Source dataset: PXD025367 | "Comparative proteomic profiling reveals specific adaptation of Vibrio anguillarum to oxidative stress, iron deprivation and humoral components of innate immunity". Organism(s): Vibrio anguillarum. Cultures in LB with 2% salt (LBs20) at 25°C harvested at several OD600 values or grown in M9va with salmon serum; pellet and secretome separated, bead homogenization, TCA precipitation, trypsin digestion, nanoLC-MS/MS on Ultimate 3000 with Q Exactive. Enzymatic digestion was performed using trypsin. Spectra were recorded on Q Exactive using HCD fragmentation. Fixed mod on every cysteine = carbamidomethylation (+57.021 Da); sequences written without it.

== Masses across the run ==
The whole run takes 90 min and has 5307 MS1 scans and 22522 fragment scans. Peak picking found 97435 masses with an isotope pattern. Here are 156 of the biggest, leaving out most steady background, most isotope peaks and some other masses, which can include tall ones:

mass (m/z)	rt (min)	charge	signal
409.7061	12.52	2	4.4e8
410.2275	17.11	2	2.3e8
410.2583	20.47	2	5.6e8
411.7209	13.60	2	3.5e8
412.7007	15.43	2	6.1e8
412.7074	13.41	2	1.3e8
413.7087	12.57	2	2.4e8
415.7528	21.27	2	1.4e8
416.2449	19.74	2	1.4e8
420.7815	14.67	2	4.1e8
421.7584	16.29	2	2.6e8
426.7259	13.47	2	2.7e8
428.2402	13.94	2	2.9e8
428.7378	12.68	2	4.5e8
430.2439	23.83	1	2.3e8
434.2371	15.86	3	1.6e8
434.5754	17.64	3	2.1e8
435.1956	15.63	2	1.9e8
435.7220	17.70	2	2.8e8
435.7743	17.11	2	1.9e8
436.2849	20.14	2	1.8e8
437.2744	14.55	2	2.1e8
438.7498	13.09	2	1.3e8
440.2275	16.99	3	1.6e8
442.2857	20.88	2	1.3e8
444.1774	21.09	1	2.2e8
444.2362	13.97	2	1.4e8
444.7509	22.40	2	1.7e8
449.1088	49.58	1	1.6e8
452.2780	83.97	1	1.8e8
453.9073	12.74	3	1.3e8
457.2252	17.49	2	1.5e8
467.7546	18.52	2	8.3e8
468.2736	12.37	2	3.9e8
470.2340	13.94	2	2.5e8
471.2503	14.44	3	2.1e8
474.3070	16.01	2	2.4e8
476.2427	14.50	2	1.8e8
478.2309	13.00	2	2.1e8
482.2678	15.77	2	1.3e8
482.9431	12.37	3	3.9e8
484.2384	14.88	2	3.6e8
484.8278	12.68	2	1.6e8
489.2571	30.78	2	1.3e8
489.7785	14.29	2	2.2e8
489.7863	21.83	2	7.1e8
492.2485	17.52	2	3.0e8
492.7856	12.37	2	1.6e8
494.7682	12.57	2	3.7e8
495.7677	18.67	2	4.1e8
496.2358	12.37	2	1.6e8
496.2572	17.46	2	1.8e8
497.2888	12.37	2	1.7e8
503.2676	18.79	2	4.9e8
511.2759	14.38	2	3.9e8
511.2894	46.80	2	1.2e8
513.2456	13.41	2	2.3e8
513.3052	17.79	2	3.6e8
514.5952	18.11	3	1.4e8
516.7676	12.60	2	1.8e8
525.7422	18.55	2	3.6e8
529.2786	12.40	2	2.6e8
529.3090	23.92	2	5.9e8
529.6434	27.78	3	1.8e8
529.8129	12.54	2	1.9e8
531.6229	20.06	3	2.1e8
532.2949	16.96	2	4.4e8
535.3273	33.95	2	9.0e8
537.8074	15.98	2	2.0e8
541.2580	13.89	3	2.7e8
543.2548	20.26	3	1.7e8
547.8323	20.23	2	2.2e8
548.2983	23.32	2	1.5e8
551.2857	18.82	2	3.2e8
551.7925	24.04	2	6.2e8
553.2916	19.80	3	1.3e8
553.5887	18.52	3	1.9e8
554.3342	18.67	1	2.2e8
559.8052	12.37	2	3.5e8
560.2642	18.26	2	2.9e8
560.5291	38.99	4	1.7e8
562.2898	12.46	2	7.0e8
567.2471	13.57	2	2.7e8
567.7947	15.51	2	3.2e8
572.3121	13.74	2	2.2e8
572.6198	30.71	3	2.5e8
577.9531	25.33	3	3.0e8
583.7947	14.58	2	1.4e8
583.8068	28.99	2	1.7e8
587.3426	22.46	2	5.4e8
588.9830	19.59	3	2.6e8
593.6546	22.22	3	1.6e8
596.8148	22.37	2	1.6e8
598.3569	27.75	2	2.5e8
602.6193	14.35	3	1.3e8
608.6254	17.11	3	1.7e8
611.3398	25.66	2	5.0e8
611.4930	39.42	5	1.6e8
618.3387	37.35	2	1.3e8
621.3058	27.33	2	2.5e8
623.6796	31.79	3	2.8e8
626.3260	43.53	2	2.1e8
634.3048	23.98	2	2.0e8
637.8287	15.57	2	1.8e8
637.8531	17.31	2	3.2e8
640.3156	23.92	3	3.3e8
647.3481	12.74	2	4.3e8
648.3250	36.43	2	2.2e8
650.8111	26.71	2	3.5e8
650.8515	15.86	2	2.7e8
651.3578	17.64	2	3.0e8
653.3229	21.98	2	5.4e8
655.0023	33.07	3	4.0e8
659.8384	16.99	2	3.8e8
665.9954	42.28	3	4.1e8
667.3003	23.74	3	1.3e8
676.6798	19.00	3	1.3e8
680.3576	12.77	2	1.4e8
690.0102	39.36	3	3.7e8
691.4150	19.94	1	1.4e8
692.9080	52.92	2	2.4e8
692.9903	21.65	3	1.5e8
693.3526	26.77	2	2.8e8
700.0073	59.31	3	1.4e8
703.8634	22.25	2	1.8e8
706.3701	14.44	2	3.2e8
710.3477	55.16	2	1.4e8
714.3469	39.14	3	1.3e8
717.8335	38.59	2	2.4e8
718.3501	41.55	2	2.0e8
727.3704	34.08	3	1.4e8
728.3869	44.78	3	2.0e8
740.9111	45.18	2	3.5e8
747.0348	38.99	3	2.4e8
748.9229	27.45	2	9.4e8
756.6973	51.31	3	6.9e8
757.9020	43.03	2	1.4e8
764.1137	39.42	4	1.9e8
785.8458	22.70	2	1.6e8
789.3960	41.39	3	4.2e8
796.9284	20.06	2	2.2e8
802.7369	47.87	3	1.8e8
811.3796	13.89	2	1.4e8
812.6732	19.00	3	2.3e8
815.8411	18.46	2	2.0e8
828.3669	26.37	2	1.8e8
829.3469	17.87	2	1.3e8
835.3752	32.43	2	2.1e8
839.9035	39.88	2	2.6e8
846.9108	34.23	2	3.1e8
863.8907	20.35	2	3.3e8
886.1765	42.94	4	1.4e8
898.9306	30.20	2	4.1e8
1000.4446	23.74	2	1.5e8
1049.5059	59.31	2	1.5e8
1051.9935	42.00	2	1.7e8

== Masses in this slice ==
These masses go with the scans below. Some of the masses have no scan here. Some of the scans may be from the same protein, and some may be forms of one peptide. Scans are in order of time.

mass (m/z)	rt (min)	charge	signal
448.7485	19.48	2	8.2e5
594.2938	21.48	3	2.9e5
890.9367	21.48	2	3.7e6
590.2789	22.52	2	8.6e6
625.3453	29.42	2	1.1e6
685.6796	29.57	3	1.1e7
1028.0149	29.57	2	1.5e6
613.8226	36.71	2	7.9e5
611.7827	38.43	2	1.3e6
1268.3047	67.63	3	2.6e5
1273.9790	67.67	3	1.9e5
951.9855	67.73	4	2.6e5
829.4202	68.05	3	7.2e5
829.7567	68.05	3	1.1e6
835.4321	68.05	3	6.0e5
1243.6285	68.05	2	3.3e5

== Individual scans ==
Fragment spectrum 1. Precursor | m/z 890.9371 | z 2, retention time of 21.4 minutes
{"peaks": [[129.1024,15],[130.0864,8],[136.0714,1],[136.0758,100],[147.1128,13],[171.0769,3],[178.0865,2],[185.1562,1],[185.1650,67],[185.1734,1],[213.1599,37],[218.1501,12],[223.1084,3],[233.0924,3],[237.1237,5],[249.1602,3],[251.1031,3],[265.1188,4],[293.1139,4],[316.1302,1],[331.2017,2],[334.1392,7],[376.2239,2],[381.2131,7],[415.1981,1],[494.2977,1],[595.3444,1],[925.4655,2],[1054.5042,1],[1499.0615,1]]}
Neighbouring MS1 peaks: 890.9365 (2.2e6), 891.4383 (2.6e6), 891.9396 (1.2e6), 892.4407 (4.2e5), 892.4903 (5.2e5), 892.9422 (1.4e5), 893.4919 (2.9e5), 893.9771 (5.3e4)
Putative IDs:
* VIYSTYESNETLYAK (99%)
Source protein: Putrescine-binding periplasmic protein (PL14_08825, A0ABD4QV85)
Interpreted peaks: 129.1024 (y1-18) | 130.0864 (y1-17) | 136.0758 (Y immonium) | 147.1128 (y1) | 185.1650 (a2) | 213.1599 (b2) | 218.1501 (y2) | 223.1084 (int(YS-28)) | 233.0924 (int(YS-18)) | 237.1237 (int(TY-28)) | 251.1031 (int(YS)) | 265.1188 (int(TY)) | 293.1139 (int(YE)) | 376.2239 (b3) | 381.2131 (y3) | 494.2977 (y4) | 595.3444 (y5) | 925.4655 (y8) | 1054.5042 (y9)

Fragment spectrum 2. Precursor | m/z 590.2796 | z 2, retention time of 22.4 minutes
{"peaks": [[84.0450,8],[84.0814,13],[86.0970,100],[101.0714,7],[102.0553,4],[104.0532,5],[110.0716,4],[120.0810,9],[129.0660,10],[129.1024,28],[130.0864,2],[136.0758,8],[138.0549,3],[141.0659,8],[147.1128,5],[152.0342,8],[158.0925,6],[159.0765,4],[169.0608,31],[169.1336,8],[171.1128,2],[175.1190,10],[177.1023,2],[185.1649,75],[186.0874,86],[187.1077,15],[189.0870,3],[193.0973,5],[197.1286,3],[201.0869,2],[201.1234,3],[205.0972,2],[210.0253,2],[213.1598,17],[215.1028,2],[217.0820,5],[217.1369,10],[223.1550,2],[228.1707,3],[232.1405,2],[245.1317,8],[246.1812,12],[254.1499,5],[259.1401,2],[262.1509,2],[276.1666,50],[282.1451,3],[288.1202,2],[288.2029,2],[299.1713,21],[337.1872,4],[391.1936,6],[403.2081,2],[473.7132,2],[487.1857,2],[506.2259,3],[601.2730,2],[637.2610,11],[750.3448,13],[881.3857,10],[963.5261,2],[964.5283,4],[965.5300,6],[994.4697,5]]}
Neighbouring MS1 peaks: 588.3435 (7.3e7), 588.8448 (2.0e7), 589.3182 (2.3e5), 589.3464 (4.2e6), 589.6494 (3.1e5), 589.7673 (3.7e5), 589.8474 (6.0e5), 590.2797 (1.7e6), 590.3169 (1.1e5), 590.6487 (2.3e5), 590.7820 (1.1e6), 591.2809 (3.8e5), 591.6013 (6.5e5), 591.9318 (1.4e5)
Putative IDs:
* GQLMLMDDTR (99%)
Source protein: Putrescine-binding periplasmic protein (PL14_08825, A0ABD4QV85)
Interpreted peaks: 84.0450 (Q-17 immonium) | 86.0970 (L/I immonium) | 101.0714 (Q immonium) | 104.0532 (M immonium) | 158.0925 (a2) | 169.0608 (b2-17) | 175.1190 (y1) | 186.0874 (b2) | 189.0870 (int(DT-28)) | 217.0820 (int(DT)) | 217.1369 (int(LM-28)) | 245.1317 (int(LM)) | 259.1401 (y2-17) | 276.1666 (y2) | 282.1451 (b3-17) | 299.1713 (b3) | 391.1936 (y3) | 506.2259 (y4) | 637.2610 (y5) | 750.3448 (y6) | 881.3857 (y7) | 994.4697 (y8)

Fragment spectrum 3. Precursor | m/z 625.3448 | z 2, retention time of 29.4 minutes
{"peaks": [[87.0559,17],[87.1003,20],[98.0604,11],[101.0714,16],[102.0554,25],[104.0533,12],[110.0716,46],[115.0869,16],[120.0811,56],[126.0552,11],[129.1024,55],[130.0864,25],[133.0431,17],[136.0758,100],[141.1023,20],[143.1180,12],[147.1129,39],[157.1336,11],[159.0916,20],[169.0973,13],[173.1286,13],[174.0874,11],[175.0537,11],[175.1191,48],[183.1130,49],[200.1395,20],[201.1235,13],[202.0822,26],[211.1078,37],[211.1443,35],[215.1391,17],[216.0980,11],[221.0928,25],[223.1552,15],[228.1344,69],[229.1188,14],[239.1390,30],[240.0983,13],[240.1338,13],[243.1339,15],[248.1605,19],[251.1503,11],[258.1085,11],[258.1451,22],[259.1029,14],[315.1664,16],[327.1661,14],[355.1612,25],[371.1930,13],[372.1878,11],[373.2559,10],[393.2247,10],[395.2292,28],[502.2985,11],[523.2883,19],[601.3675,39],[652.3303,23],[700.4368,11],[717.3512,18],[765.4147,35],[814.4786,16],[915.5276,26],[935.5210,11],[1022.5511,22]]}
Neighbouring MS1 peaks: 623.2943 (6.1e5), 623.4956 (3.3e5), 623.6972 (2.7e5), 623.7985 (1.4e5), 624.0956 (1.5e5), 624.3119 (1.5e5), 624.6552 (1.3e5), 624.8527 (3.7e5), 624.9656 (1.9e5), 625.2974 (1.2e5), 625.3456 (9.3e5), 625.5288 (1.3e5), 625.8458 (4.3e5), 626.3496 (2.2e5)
Putative IDs:
* INSGLLEQFTK (99%)
Source protein: Putrescine-binding periplasmic protein (PL14_08825, A0ABD4QV85)
Interpreted peaks: 87.0559 (N immonium) | 101.0714 (Q immonium) | 102.0554 (E immonium) | 120.0811 (F immonium) | 129.1024 (y1-18) | 130.0864 (y1-17) | 147.1129 (y1) | 200.1395 (a2) | 211.1078 (b2-17) | 228.1344 (b2) | 240.1338 (int(SGL-18)) | 248.1605 (y2) | 258.1451 (int(SGL)) | 259.1029 (int(NSG)) | 315.1664 (b3) | 355.1612 (b4-17) | 371.1930 (int(LEQ)) | 372.1878 (b4) | 395.2292 (y3) | 523.2883 (y4) | 652.3303 (y5) | 765.4147 (y6) | 935.5210 (y8) | 1022.5511 (y9)

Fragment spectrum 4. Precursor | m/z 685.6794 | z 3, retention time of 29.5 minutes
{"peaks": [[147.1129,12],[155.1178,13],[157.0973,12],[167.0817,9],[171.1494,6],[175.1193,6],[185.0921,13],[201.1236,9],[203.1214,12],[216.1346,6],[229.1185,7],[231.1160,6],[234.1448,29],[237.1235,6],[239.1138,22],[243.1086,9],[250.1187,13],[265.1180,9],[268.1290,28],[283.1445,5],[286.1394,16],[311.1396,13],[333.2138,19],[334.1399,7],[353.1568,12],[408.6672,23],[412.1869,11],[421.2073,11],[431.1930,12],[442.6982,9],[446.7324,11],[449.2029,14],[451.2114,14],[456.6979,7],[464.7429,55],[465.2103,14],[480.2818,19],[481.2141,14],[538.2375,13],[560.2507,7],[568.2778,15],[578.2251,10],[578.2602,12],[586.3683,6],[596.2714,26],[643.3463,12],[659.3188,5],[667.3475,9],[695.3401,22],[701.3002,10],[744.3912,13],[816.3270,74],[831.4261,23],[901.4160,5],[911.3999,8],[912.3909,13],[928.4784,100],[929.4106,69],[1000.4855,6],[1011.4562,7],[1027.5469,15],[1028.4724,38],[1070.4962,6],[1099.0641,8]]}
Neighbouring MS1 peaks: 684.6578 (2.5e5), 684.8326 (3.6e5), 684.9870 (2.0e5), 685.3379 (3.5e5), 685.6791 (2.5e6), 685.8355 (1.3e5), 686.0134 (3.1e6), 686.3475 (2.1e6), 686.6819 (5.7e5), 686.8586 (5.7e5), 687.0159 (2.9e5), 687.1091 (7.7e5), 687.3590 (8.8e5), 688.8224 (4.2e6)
Putative IDs:
* THNQGYDLVVPSTYFVSK (99%)
Source protein: Putrescine-binding periplasmic protein (PL14_08825, A0ABD4QV85)
Interpreted peaks: 147.1129 (y1) | 157.0973 (int(PS-28)) | 167.0817 (int(PS-18)) | 185.0921 (int(PS)) | 201.1236 (int(DL-28)) | 216.1346 (y2-18) | 229.1185 (int(DL)) | 234.1448 (y2) | 237.1235 (int(TY-28)) | 239.1138 (b2) | 243.1086 (int(NQ)) | 265.1180 (int(TY)) | 268.1290 (int(PST-18)) | 283.1445 (int(YF-28)) | 286.1394 (int(PST)) | 311.1396 (int(YF)) | 333.2138 (y3) | 353.1568 (b3) | 408.6672 (b7^2+) | 412.1869 (int(TYF)) | 449.2029 (int(GYDL)) | 456.6979 (b8-17^2+) | 464.7429 (y8^2+) | 465.2103 (b8^2+) | 480.2818 (y4) | 481.2141 (b4) | 538.2375 (b5) | 596.2714 (int(PSTYF)) | 643.3463 (y5) | 695.3401 (int(PSTYFV)) | 701.3002 (b6) | 744.3912 (y6) | 816.3270 (b7) | 831.4261 (y7) | 901.4160 (a8) | 911.3999 (b8-18) | 912.3909 (b8-17) | 928.4784 (y8) | 929.4106 (b8) | 1000.4855 (a9) | 1011.4562 (b9-17) | 1027.5469 (y9) | 1028.4724 (b9)

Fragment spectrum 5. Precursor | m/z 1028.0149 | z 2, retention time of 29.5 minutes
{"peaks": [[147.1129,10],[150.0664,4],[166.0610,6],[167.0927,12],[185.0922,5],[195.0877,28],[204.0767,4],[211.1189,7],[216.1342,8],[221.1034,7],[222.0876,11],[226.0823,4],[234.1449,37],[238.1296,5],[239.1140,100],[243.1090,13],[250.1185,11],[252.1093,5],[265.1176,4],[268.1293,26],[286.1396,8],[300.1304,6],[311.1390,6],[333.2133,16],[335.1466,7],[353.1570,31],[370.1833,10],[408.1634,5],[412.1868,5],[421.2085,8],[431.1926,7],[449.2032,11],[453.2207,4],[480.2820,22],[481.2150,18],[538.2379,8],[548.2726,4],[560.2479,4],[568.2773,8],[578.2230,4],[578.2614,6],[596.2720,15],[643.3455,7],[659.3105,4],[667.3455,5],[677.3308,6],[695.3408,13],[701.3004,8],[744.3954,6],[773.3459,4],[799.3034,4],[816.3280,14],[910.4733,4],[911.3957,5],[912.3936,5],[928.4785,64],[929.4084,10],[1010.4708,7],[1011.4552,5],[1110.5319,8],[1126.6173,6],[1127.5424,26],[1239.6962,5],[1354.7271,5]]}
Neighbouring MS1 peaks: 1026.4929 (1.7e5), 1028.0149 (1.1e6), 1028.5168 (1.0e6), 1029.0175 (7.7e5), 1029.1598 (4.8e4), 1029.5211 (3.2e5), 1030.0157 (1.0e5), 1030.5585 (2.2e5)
The same neutral mass as scan 4, in a different charge state and at about the same time. The peaks in common include scan 4's b8, y1, y2, y3, y4, y5, y6 and y8.
Putative IDs:
* THNQGYDLVVPSTYFVSK (99%)
Source protein: Putrescine-binding periplasmic protein (PL14_08825, A0ABD4QV85)
Interpreted peaks: 147.1129 (y1) | 185.0922 (int(PS)) | 211.1189 (a2) | 216.1342 (y2-18) | 221.1034 (b2-18) | 234.1449 (y2) | 239.1140 (b2) | 243.1090 (int(NQ)) | 252.1093 (int(HN)) | 265.1176 (int(TY)) | 268.1293 (int(PST-18)) | 286.1396 (int(PST)) | 300.1304 (int(NQG)) | 311.1390 (int(YF)) | 333.2133 (y3) | 335.1466 (b3-18) | 353.1570 (b3) | 412.1868 (int(TYF)) | 449.2032 (int(GYDL)) | 453.2207 (a4) | 480.2820 (y4) | 481.2150 (b4) | 538.2379 (b5) | 596.2720 (int(PSTYF)) | 643.3455 (y5) | 695.3408 (int(PSTYFV)) | 701.3004 (b6) | 744.3954 (y6) | 799.3034 (b7-17) | 816.3280 (b7) | 910.4733 (y8-18) | 911.3957 (b8-18) | 912.3936 (b8-17) | 928.4785 (y8) | 929.4084 (b8) | 1010.4708 (b9-18) | 1011.4552 (b9-17) | 1110.5319 (b10-17) | 1126.6173 (y10) | 1127.5424 (b10) | 1239.6962 (y11) | 1354.7271 (y12)

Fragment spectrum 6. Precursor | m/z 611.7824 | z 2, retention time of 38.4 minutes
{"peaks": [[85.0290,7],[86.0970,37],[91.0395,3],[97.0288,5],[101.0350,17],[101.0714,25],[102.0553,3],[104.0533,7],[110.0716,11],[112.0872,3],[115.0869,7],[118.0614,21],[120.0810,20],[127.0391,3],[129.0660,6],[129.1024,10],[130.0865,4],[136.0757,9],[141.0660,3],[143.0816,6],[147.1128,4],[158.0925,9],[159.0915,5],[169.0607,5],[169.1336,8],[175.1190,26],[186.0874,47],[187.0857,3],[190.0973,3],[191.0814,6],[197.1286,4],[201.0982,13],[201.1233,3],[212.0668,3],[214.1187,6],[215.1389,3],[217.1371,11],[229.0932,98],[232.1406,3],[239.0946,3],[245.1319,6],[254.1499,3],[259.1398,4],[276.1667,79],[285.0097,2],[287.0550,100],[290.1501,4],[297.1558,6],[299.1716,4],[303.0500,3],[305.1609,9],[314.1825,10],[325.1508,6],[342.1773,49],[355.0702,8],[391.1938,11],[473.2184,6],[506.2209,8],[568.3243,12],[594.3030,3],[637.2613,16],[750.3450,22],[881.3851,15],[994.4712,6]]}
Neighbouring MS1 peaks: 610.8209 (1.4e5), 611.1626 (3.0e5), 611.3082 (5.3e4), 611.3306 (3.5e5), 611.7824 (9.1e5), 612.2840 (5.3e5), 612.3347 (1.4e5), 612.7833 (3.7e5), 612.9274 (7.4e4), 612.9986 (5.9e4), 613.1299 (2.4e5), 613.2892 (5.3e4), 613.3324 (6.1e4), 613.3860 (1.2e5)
Against scan 2, the neutral mass is about 43.01 Da heavier. The peaks in common include that scan's y1, y2, y3, y4, y5, y6, y7 and y8. Moved by the same mass: scan 2's b2 to 229.0932, b3 to 342.1773.
Putative IDs:
* (carb)-GQLMLMDDTR (85%)
* none of these (15%)
Source protein: Putrescine-binding periplasmic protein (PL14_08825, A0ABD4QV85)
Interpreted peaks: 86.0970 (L/I immonium) | 101.0350 (b1) | 101.0714 (Q immonium) | 104.0533 (M immonium) | 112.0872 (R-17 immonium) | 158.0925 (y1-17) | 175.1190 (y1) | 201.0982 (a2) | 212.0668 (b2-17) | 217.1371 (int(LM-28)) | 229.0932 (b2) | 245.1319 (int(LM)) | 259.1398 (y2-17) | 276.1667 (y2) | 314.1825 (a3) | 325.1508 (b3-17) | 342.1773 (b3) | 391.1938 (y3) | 473.2184 (b4) | 506.2209 (y4) | 637.2613 (y5) | 750.3450 (y6) | 881.3851 (y7) | 994.4712 (y8)

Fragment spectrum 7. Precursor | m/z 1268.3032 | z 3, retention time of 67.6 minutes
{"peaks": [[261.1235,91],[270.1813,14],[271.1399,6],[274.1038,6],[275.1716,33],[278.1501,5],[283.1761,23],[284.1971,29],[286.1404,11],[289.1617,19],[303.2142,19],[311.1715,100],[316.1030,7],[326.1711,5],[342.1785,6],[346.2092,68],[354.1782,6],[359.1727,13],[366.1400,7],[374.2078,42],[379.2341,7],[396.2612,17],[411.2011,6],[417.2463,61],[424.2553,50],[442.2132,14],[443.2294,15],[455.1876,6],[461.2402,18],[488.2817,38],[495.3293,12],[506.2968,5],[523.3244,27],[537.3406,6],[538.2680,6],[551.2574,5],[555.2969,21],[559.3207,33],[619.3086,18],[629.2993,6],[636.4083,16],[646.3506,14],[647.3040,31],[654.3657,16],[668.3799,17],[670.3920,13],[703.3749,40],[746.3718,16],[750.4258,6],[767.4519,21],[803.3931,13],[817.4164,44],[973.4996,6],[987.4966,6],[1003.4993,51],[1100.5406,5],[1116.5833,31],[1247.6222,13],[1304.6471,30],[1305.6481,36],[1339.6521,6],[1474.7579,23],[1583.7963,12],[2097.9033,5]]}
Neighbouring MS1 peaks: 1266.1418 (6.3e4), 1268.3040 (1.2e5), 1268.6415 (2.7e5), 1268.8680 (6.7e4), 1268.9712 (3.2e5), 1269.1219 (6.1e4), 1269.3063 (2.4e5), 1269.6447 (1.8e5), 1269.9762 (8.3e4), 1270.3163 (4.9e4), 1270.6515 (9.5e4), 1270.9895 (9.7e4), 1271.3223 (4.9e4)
Putative IDs:
* LMPNVLVFNSDNPAAPYLSGEVGLGMLWNGSAAAAQK (99%)
Source protein: Putrescine-binding periplasmic protein (PL14_08825, A0ABD4QV85)
Interpreted peaks: 261.1235 (int(PY)) | 270.1813 (int(VGL)) | 271.1399 (int(AAQ)) | 274.1038 (int(SGE)) | 275.1716 (y2) | 286.1404 (int(GEV)) | 311.1715 (int(PNV)) | 342.1785 (int(AAAQ)) | 346.2092 (y3) | 354.1782 (int(NPAA)) | 359.1727 (int(GLGM)) | 374.2078 (int(PYL)) | 417.2463 (y4) | 424.2553 (int(PNVL)) | 442.2132 (int(MPNV)) | 461.2402 (int(PYLS)) | 488.2817 (y5) | 523.3244 (int(PNVLV)) | 538.2680 (b5-17) | 555.2969 (b5) | 559.3207 (y6) | 646.3506 (y7) | 647.3040 (int(PYLSGE)) | 668.3799 (b6) | 670.3920 (int(PNVLVF)) | 703.3749 (y8) | 750.4258 (b7-17) | 767.4519 (b7) | 817.4164 (y9) | 1003.4993 (y10) | 1116.5833 (y11) | 1247.6222 (y12) | 1304.6471 (y13) | 1305.6481 (y13 isotope) | 1474.7579 (y15) | 1583.7963 (b15)

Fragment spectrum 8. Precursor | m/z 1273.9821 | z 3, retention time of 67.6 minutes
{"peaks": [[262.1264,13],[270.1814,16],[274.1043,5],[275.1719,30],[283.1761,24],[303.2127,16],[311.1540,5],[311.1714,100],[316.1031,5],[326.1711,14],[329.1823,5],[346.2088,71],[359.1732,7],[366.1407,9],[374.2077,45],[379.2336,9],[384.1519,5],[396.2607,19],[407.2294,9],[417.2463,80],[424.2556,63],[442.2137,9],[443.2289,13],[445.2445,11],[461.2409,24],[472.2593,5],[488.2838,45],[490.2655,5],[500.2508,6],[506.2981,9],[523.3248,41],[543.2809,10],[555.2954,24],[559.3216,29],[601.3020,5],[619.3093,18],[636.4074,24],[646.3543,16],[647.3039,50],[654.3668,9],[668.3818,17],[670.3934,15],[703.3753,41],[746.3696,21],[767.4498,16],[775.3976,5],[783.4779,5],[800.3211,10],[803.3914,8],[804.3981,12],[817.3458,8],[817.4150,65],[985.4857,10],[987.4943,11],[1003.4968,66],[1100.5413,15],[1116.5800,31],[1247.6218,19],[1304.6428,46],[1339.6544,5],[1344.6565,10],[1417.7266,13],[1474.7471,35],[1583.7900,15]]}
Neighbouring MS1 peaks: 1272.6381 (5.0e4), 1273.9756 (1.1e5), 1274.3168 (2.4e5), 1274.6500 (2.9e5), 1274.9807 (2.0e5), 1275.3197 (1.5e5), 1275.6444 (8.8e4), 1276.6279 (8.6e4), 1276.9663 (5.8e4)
Putative IDs:
* LMPNVLVFNSDNPAAP(ox)YLSGEVGLGMLWNGSAAAAQK isolated at M+1 (85%)
* none of these (15%)
Source protein: Putrescine-binding periplasmic protein (PL14_08825, A0ABD4QV85)
Interpreted peaks: 270.1814 (int(VGL)) | 274.1043 (int(SGE)) | 275.1719 (y2) | 311.1714 (int(PNV)) | 329.1823 (y3-17) | 346.2088 (y3) | 359.1732 (int(GLGM)) | 417.2463 (y4) | 424.2556 (int(PNVL)) | 442.2137 (int(MPNV)) | 461.2409 (int(AP(ox)YL)) | 488.2838 (y5) | 523.3248 (int(PNVLV)) | 555.2954 (b5) | 559.3216 (y6) | 646.3543 (y7) | 668.3818 (b6) | 670.3934 (int(PNVLVF)) | 703.3753 (y8) | 767.4498 (b7) | 817.4150 (y9) | 985.4857 (y10-18) | 1003.4968 (y10) | 1116.5800 (y11) | 1247.6218 (y12) | 1304.6428 (y13) | 1344.6565 (b12) | 1417.7266 (y14) | 1474.7471 (y15) | 1583.7900 (b15)

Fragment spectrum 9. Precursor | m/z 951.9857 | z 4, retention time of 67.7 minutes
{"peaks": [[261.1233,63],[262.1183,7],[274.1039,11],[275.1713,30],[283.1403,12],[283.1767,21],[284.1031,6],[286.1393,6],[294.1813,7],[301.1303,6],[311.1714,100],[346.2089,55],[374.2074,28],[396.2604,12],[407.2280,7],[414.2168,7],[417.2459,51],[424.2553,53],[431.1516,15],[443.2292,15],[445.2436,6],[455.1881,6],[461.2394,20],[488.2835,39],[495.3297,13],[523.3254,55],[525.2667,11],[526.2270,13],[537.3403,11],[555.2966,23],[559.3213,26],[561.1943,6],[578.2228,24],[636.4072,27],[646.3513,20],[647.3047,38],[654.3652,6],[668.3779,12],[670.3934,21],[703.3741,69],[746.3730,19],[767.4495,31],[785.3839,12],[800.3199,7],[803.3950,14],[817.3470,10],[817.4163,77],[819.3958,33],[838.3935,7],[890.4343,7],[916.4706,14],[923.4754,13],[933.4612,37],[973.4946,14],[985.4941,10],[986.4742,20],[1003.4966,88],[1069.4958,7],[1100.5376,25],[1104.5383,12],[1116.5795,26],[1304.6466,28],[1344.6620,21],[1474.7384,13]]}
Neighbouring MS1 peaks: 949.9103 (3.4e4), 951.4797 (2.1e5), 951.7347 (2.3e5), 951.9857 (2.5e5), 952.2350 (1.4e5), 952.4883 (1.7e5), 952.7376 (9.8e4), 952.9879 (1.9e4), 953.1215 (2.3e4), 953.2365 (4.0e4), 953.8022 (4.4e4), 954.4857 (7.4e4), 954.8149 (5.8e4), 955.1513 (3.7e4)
Putative IDs:
* LMPNVLVFNSDNPAAPYLSGEVGLGMLWNGSAAAAQK isolated at M+2 (90%)
Source protein: Putrescine-binding periplasmic protein (PL14_08825, A0ABD4QV85)
Interpreted peaks: 261.1233 (int(PY)) | 262.1183 (int(FN)) | 274.1039 (int(SGE)) | 275.1713 (y2) | 283.1403 (int(NPA)) | 286.1393 (int(GEV)) | 301.1303 (int(WN)) | 311.1714 (int(PNV)) | 346.2089 (y3) | 374.2074 (int(PYL)) | 414.2168 (int(LWN)) | 417.2459 (y4) | 424.2553 (int(PNVL)) | 431.1516 (int(NSDN)) | 445.2436 (int(APYL)) | 461.2394 (int(PYLS)) | 488.2835 (y5) | 523.3254 (int(PNVLV)) | 555.2966 (b5) | 559.3213 (y6) | 646.3513 (y7) | 647.3047 (int(PYLSGE)) | 668.3779 (b6) | 670.3934 (int(PNVLVF)) | 703.3741 (y8) | 767.4495 (b7) | 817.4163 (y9) | 985.4941 (y10-18) | 986.4742 (y10-17) | 1003.4966 (y10) | 1116.5795 (y11) | 1304.6466 (y13) | 1344.6620 (b12) | 1474.7384 (y15)

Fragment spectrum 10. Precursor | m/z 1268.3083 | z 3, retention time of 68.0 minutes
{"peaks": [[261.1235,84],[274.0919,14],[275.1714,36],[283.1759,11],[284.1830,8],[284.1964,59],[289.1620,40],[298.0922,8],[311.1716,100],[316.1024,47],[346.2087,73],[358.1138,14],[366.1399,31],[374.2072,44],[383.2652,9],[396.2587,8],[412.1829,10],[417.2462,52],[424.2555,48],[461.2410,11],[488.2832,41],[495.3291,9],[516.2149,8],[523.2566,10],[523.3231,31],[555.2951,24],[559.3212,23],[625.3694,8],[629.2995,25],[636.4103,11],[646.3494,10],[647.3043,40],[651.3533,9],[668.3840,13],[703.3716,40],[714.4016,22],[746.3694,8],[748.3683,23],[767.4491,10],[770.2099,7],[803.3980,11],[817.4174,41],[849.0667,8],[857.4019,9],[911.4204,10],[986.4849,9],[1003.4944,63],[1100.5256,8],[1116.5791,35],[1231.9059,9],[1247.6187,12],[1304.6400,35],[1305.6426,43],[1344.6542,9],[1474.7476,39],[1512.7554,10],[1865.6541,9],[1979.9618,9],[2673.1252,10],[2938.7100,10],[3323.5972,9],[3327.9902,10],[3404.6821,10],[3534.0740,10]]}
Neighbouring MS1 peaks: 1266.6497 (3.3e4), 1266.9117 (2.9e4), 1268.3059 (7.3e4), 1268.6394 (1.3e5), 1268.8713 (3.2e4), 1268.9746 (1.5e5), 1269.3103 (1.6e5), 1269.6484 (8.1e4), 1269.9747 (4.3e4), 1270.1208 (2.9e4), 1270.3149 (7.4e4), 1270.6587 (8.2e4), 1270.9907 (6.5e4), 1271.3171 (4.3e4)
The same precursor as scan 7 and at about the same time. Shared peaks include that scan's y7, y8, y9, y10, y11, y12, y13 and y15.
Putative IDs:
* LMPNVLVFNSDNPAAPYLSGEVGLGMLWNGSAAAAQK (99%)
Source protein: Putrescine-binding periplasmic protein (PL14_08825, A0ABD4QV85)
Interpreted peaks: 275.1714 (y2) | 311.1716 (int(PNV)) | 346.2087 (y3) | 374.2072 (int(PYL)) | 417.2462 (y4) | 424.2555 (int(PNVL)) | 461.2410 (int(PYLS)) | 488.2832 (y5) | 523.3231 (int(PNVLV)) | 555.2951 (b5) | 559.3212 (y6) | 646.3494 (y7) | 647.3043 (int(PYLSGE)) | 651.3533 (b6-17) | 668.3840 (b6) | 703.3716 (y8) | 767.4491 (b7) | 817.4174 (y9) | 1003.4944 (y10) | 1116.5791 (y11) | 1247.6187 (y12) | 1304.6400 (y13) | 1305.6426 (y13 isotope) | 1344.6542 (b12) | 1474.7476 (y15) | 1512.7554 (b14)

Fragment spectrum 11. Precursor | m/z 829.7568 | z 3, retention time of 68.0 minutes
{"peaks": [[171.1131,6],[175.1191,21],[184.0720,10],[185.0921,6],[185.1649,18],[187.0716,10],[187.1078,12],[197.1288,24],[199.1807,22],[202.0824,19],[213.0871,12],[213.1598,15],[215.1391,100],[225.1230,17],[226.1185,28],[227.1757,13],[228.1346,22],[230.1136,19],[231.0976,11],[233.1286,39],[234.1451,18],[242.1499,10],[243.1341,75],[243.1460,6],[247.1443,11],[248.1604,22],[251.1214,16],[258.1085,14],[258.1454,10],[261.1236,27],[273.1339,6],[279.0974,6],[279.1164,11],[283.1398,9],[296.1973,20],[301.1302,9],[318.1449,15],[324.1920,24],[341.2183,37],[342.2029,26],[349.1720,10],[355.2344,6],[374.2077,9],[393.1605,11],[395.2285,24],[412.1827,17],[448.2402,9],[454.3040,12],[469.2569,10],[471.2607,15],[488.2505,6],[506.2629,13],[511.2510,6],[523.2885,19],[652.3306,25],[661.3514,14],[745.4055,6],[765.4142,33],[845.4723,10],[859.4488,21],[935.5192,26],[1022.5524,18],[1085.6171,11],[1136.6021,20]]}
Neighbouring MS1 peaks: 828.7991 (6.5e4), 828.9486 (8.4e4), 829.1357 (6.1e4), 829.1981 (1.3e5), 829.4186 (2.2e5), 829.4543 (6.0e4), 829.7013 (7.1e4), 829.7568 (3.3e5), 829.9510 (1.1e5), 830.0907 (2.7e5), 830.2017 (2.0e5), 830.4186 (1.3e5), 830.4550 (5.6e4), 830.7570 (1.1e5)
Putative IDs:
* ELVFMNWGPYINSGLLEQFTK isolated at M+1 (98%)
Source protein: Putrescine-binding periplasmic protein (PL14_08825, A0ABD4QV85)
Interpreted peaks: 171.1131 (int(GL)) | 184.0720 (int(NS-18)) | 185.1649 (int(LV-28)) | 199.1807 (int(LL-28)) | 202.0824 (int(NS)) | 213.1598 (int(LV)) | 215.1391 (a2) | 225.1230 (b2-18) | 227.1757 (int(LL)) | 228.1346 (int(IN)) | 230.1136 (int(EQ-28)) | 233.1286 (int(PY-28)) | 243.1341 (b2) | 247.1443 (int(VF)) | 248.1604 (y2) | 251.1214 (int(FM-28)) | 258.1085 (int(EQ)) | 258.1454 (int(SGL)) | 261.1236 (int(PY)) | 273.1339 (int(NW-28)) | 279.1164 (int(FM)) | 301.1302 (int(NW)) | 318.1449 (int(GPY)) | 324.1920 (b3-18) | 342.2029 (b3) | 374.2077 (y6-18^2+) | 393.1605 (int(FMN)) | 395.2285 (y3) | 471.2607 (b4-18) | 488.2505 (int(PYIN)) | 506.2629 (y4-17) | 523.2885 (y4) | 652.3306 (y5) | 765.4142 (y6) | 935.5192 (y8) | 1022.5524 (y9) | 1136.6021 (y10)

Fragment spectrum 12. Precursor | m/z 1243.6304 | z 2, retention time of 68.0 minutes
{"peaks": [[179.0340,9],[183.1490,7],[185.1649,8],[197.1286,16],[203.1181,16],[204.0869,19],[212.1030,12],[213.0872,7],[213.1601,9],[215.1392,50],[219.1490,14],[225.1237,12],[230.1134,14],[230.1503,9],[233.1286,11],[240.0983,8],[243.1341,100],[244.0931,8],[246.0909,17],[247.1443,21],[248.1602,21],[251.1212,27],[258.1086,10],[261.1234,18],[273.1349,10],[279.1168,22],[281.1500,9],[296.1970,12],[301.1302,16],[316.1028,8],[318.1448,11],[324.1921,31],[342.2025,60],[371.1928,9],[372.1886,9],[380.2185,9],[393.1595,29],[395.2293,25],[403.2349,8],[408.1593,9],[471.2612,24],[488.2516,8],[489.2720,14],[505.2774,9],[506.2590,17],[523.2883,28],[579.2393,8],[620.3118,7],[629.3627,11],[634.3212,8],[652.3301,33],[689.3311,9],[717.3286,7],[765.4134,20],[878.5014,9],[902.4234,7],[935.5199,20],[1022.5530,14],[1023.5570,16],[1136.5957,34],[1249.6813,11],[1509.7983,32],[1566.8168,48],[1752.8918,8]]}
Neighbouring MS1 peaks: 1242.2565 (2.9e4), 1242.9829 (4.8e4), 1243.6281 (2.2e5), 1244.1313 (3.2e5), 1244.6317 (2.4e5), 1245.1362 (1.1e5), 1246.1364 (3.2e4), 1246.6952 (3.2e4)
Relative to scan 3, the neutral mass is about 1236.57 Da heavier. Recurring here: scan 3's y2, y3, y4, y5, y6, y8 and y9.
Putative IDs:
* ELVFMNWGPYINSGLLEQFTK (99%)
Source protein: Putrescine-binding periplasmic protein (PL14_08825, A0ABD4QV85)
Interpreted peaks: 185.1649 (int(LV-28)) | 213.1601 (int(LV)) | 215.1392 (a2) | 219.1490 (int(VF-28)) | 225.1237 (b2-18) | 230.1134 (int(EQ-28)) | 230.1503 (y2-18) | 233.1286 (int(PY-28)) | 240.0983 (int(EQ-18)) | 243.1341 (b2) | 246.0909 (int(MN)) | 247.1443 (int(VF)) | 248.1602 (y2) | 251.1212 (int(FM-28)) | 258.1086 (int(EQ)) | 261.1234 (int(PY)) | 273.1349 (int(NW-28)) | 279.1168 (int(FM)) | 301.1302 (int(NW)) | 318.1448 (int(GPY)) | 324.1921 (b3-18) | 342.2025 (b3) | 371.1928 (int(LEQ)) | 372.1886 (int(INSG)) | 393.1595 (int(FMN)) | 395.2293 (y3) | 471.2612 (b4-18) | 488.2516 (int(PYIN)) | 489.2720 (b4) | 505.2774 (y4-18) | 506.2590 (y4-17) | 523.2883 (y4) | 579.2393 (int(FMNW)) | 620.3118 (b5) | 634.3212 (y5-18) | 652.3301 (y5) | 717.3286 (b6-17) | 765.4134 (y6) | 878.5014 (y7) | 902.4234 (b7-18) | 935.5199 (y8) | 1022.5530 (y9) | 1023.5570 (y9 isotope) | 1136.5957 (y10) | 1249.6813 (y11) | 1509.7983 (y13) | 1566.8168 (y14) | 1752.8918 (y15)

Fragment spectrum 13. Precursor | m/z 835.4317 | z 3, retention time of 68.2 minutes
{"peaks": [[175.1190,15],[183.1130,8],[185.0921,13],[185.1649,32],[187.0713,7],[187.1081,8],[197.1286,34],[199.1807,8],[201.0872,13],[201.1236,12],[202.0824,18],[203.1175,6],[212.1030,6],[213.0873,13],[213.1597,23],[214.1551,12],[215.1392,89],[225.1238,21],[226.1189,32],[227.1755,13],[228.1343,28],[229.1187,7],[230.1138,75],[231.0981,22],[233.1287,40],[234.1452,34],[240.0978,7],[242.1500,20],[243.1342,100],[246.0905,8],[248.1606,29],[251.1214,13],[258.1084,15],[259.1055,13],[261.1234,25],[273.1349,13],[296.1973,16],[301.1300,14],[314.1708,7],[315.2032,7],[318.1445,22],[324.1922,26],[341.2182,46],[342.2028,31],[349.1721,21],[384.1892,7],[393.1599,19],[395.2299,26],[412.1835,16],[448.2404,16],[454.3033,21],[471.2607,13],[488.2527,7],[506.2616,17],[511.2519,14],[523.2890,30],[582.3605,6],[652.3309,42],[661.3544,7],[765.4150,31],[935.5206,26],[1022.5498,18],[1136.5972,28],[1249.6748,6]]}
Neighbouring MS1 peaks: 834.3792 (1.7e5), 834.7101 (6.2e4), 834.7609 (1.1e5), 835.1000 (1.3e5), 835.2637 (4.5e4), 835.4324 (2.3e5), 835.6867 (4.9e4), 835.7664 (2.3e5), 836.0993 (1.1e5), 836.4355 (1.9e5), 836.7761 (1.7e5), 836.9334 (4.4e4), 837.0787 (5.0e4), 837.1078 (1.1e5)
Putative IDs:
* ELVFM(ox)NWGPYINSGLLEQFTK isolated at M+2 (70%)
* ELVFMNW(ox)GPYINSGLLEQFTK isolated at M+2 (10%)
* ELVFM(ox)N(deam)WGPYINSGLLEQFTK isolated at M+1 (5%)
Source protein: Putrescine-binding periplasmic protein (PL14_08825, A0ABD4QV85)
Interpreted peaks, assuming the first: 215.1392 (a2) | 225.1238 (b2-18) | 243.1342 (b2) | 248.1606 (y2) | 259.1055 (int(NSG)) | 318.1445 (int(GPY)) | 324.1922 (b3-18) | 342.2028 (b3) | 395.2299 (y3) | 471.2607 (b4-18) | 488.2527 (int(PYIN)) | 506.2616 (y4-17) | 523.2890 (y4) | 652.3309 (y5) | 765.4150 (y6) | 935.5206 (y8) | 1022.5498 (y9) | 1136.5972 (y10) | 1249.6748 (y11)

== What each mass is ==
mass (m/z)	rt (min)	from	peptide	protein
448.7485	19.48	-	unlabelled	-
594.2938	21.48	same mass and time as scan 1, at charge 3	VIYSTYESNETLYAK	Putrescine-binding periplasmic protein (A0ABD4QV85)
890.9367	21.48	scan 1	VIYSTYESNETLYAK	Putrescine-binding periplasmic protein (A0ABD4QV85)
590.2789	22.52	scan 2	GQLMLMDDTR	Putrescine-binding periplasmic protein (A0ABD4QV85)
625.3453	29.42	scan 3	INSGLLEQFTK	Putrescine-binding periplasmic protein (A0ABD4QV85)
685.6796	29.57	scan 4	THNQGYDLVVPSTYFVSK	Putrescine-binding periplasmic protein (A0ABD4QV85)
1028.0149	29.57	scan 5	THNQGYDLVVPSTYFVSK	Putrescine-binding periplasmic protein (A0ABD4QV85)
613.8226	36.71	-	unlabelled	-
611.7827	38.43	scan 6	(carb)-GQLMLMDDTR	Putrescine-binding periplasmic protein (A0ABD4QV85)
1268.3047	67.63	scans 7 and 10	LMPNVLVFNSDNPAAPYLSGEVGLGMLWNGSAAAAQK	Putrescine-binding periplasmic protein (A0ABD4QV85)
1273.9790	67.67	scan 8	LMPNVLVFNSDNPAAP(ox)YLSGEVGLGMLWNGSAAAAQK isolated at M+1	Putrescine-binding periplasmic protein (A0ABD4QV85)
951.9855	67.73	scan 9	LMPNVLVFNSDNPAAPYLSGEVGLGMLWNGSAAAAQK isolated at M+2	Putrescine-binding periplasmic protein (A0ABD4QV85)
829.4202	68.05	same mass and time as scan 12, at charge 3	ELVFMNWGPYINSGLLEQFTK	Putrescine-binding periplasmic protein (A0ABD4QV85)
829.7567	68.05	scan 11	ELVFMNWGPYINSGLLEQFTK isolated at M+1	Putrescine-binding periplasmic protein (A0ABD4QV85)
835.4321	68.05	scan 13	ELVFM(ox)NWGPYINSGLLEQFTK isolated at M+2 (modification uncertain)	Putrescine-binding periplasmic protein (A0ABD4QV85)
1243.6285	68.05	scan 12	ELVFMNWGPYINSGLLEQFTK	Putrescine-binding periplasmic protein (A0ABD4QV85)

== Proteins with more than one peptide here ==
- Scans 1, 2, 3, 4, 5, 6, 7, 8, 9, 10, 11, 12 and 13: 6 peptides of Putrescine-binding periplasmic protein (PL14_08825, A0ABD4QV85). These scans cover residues 29-49, 55-69, 72-89, 161-170 and 202-238 of its 344 residues.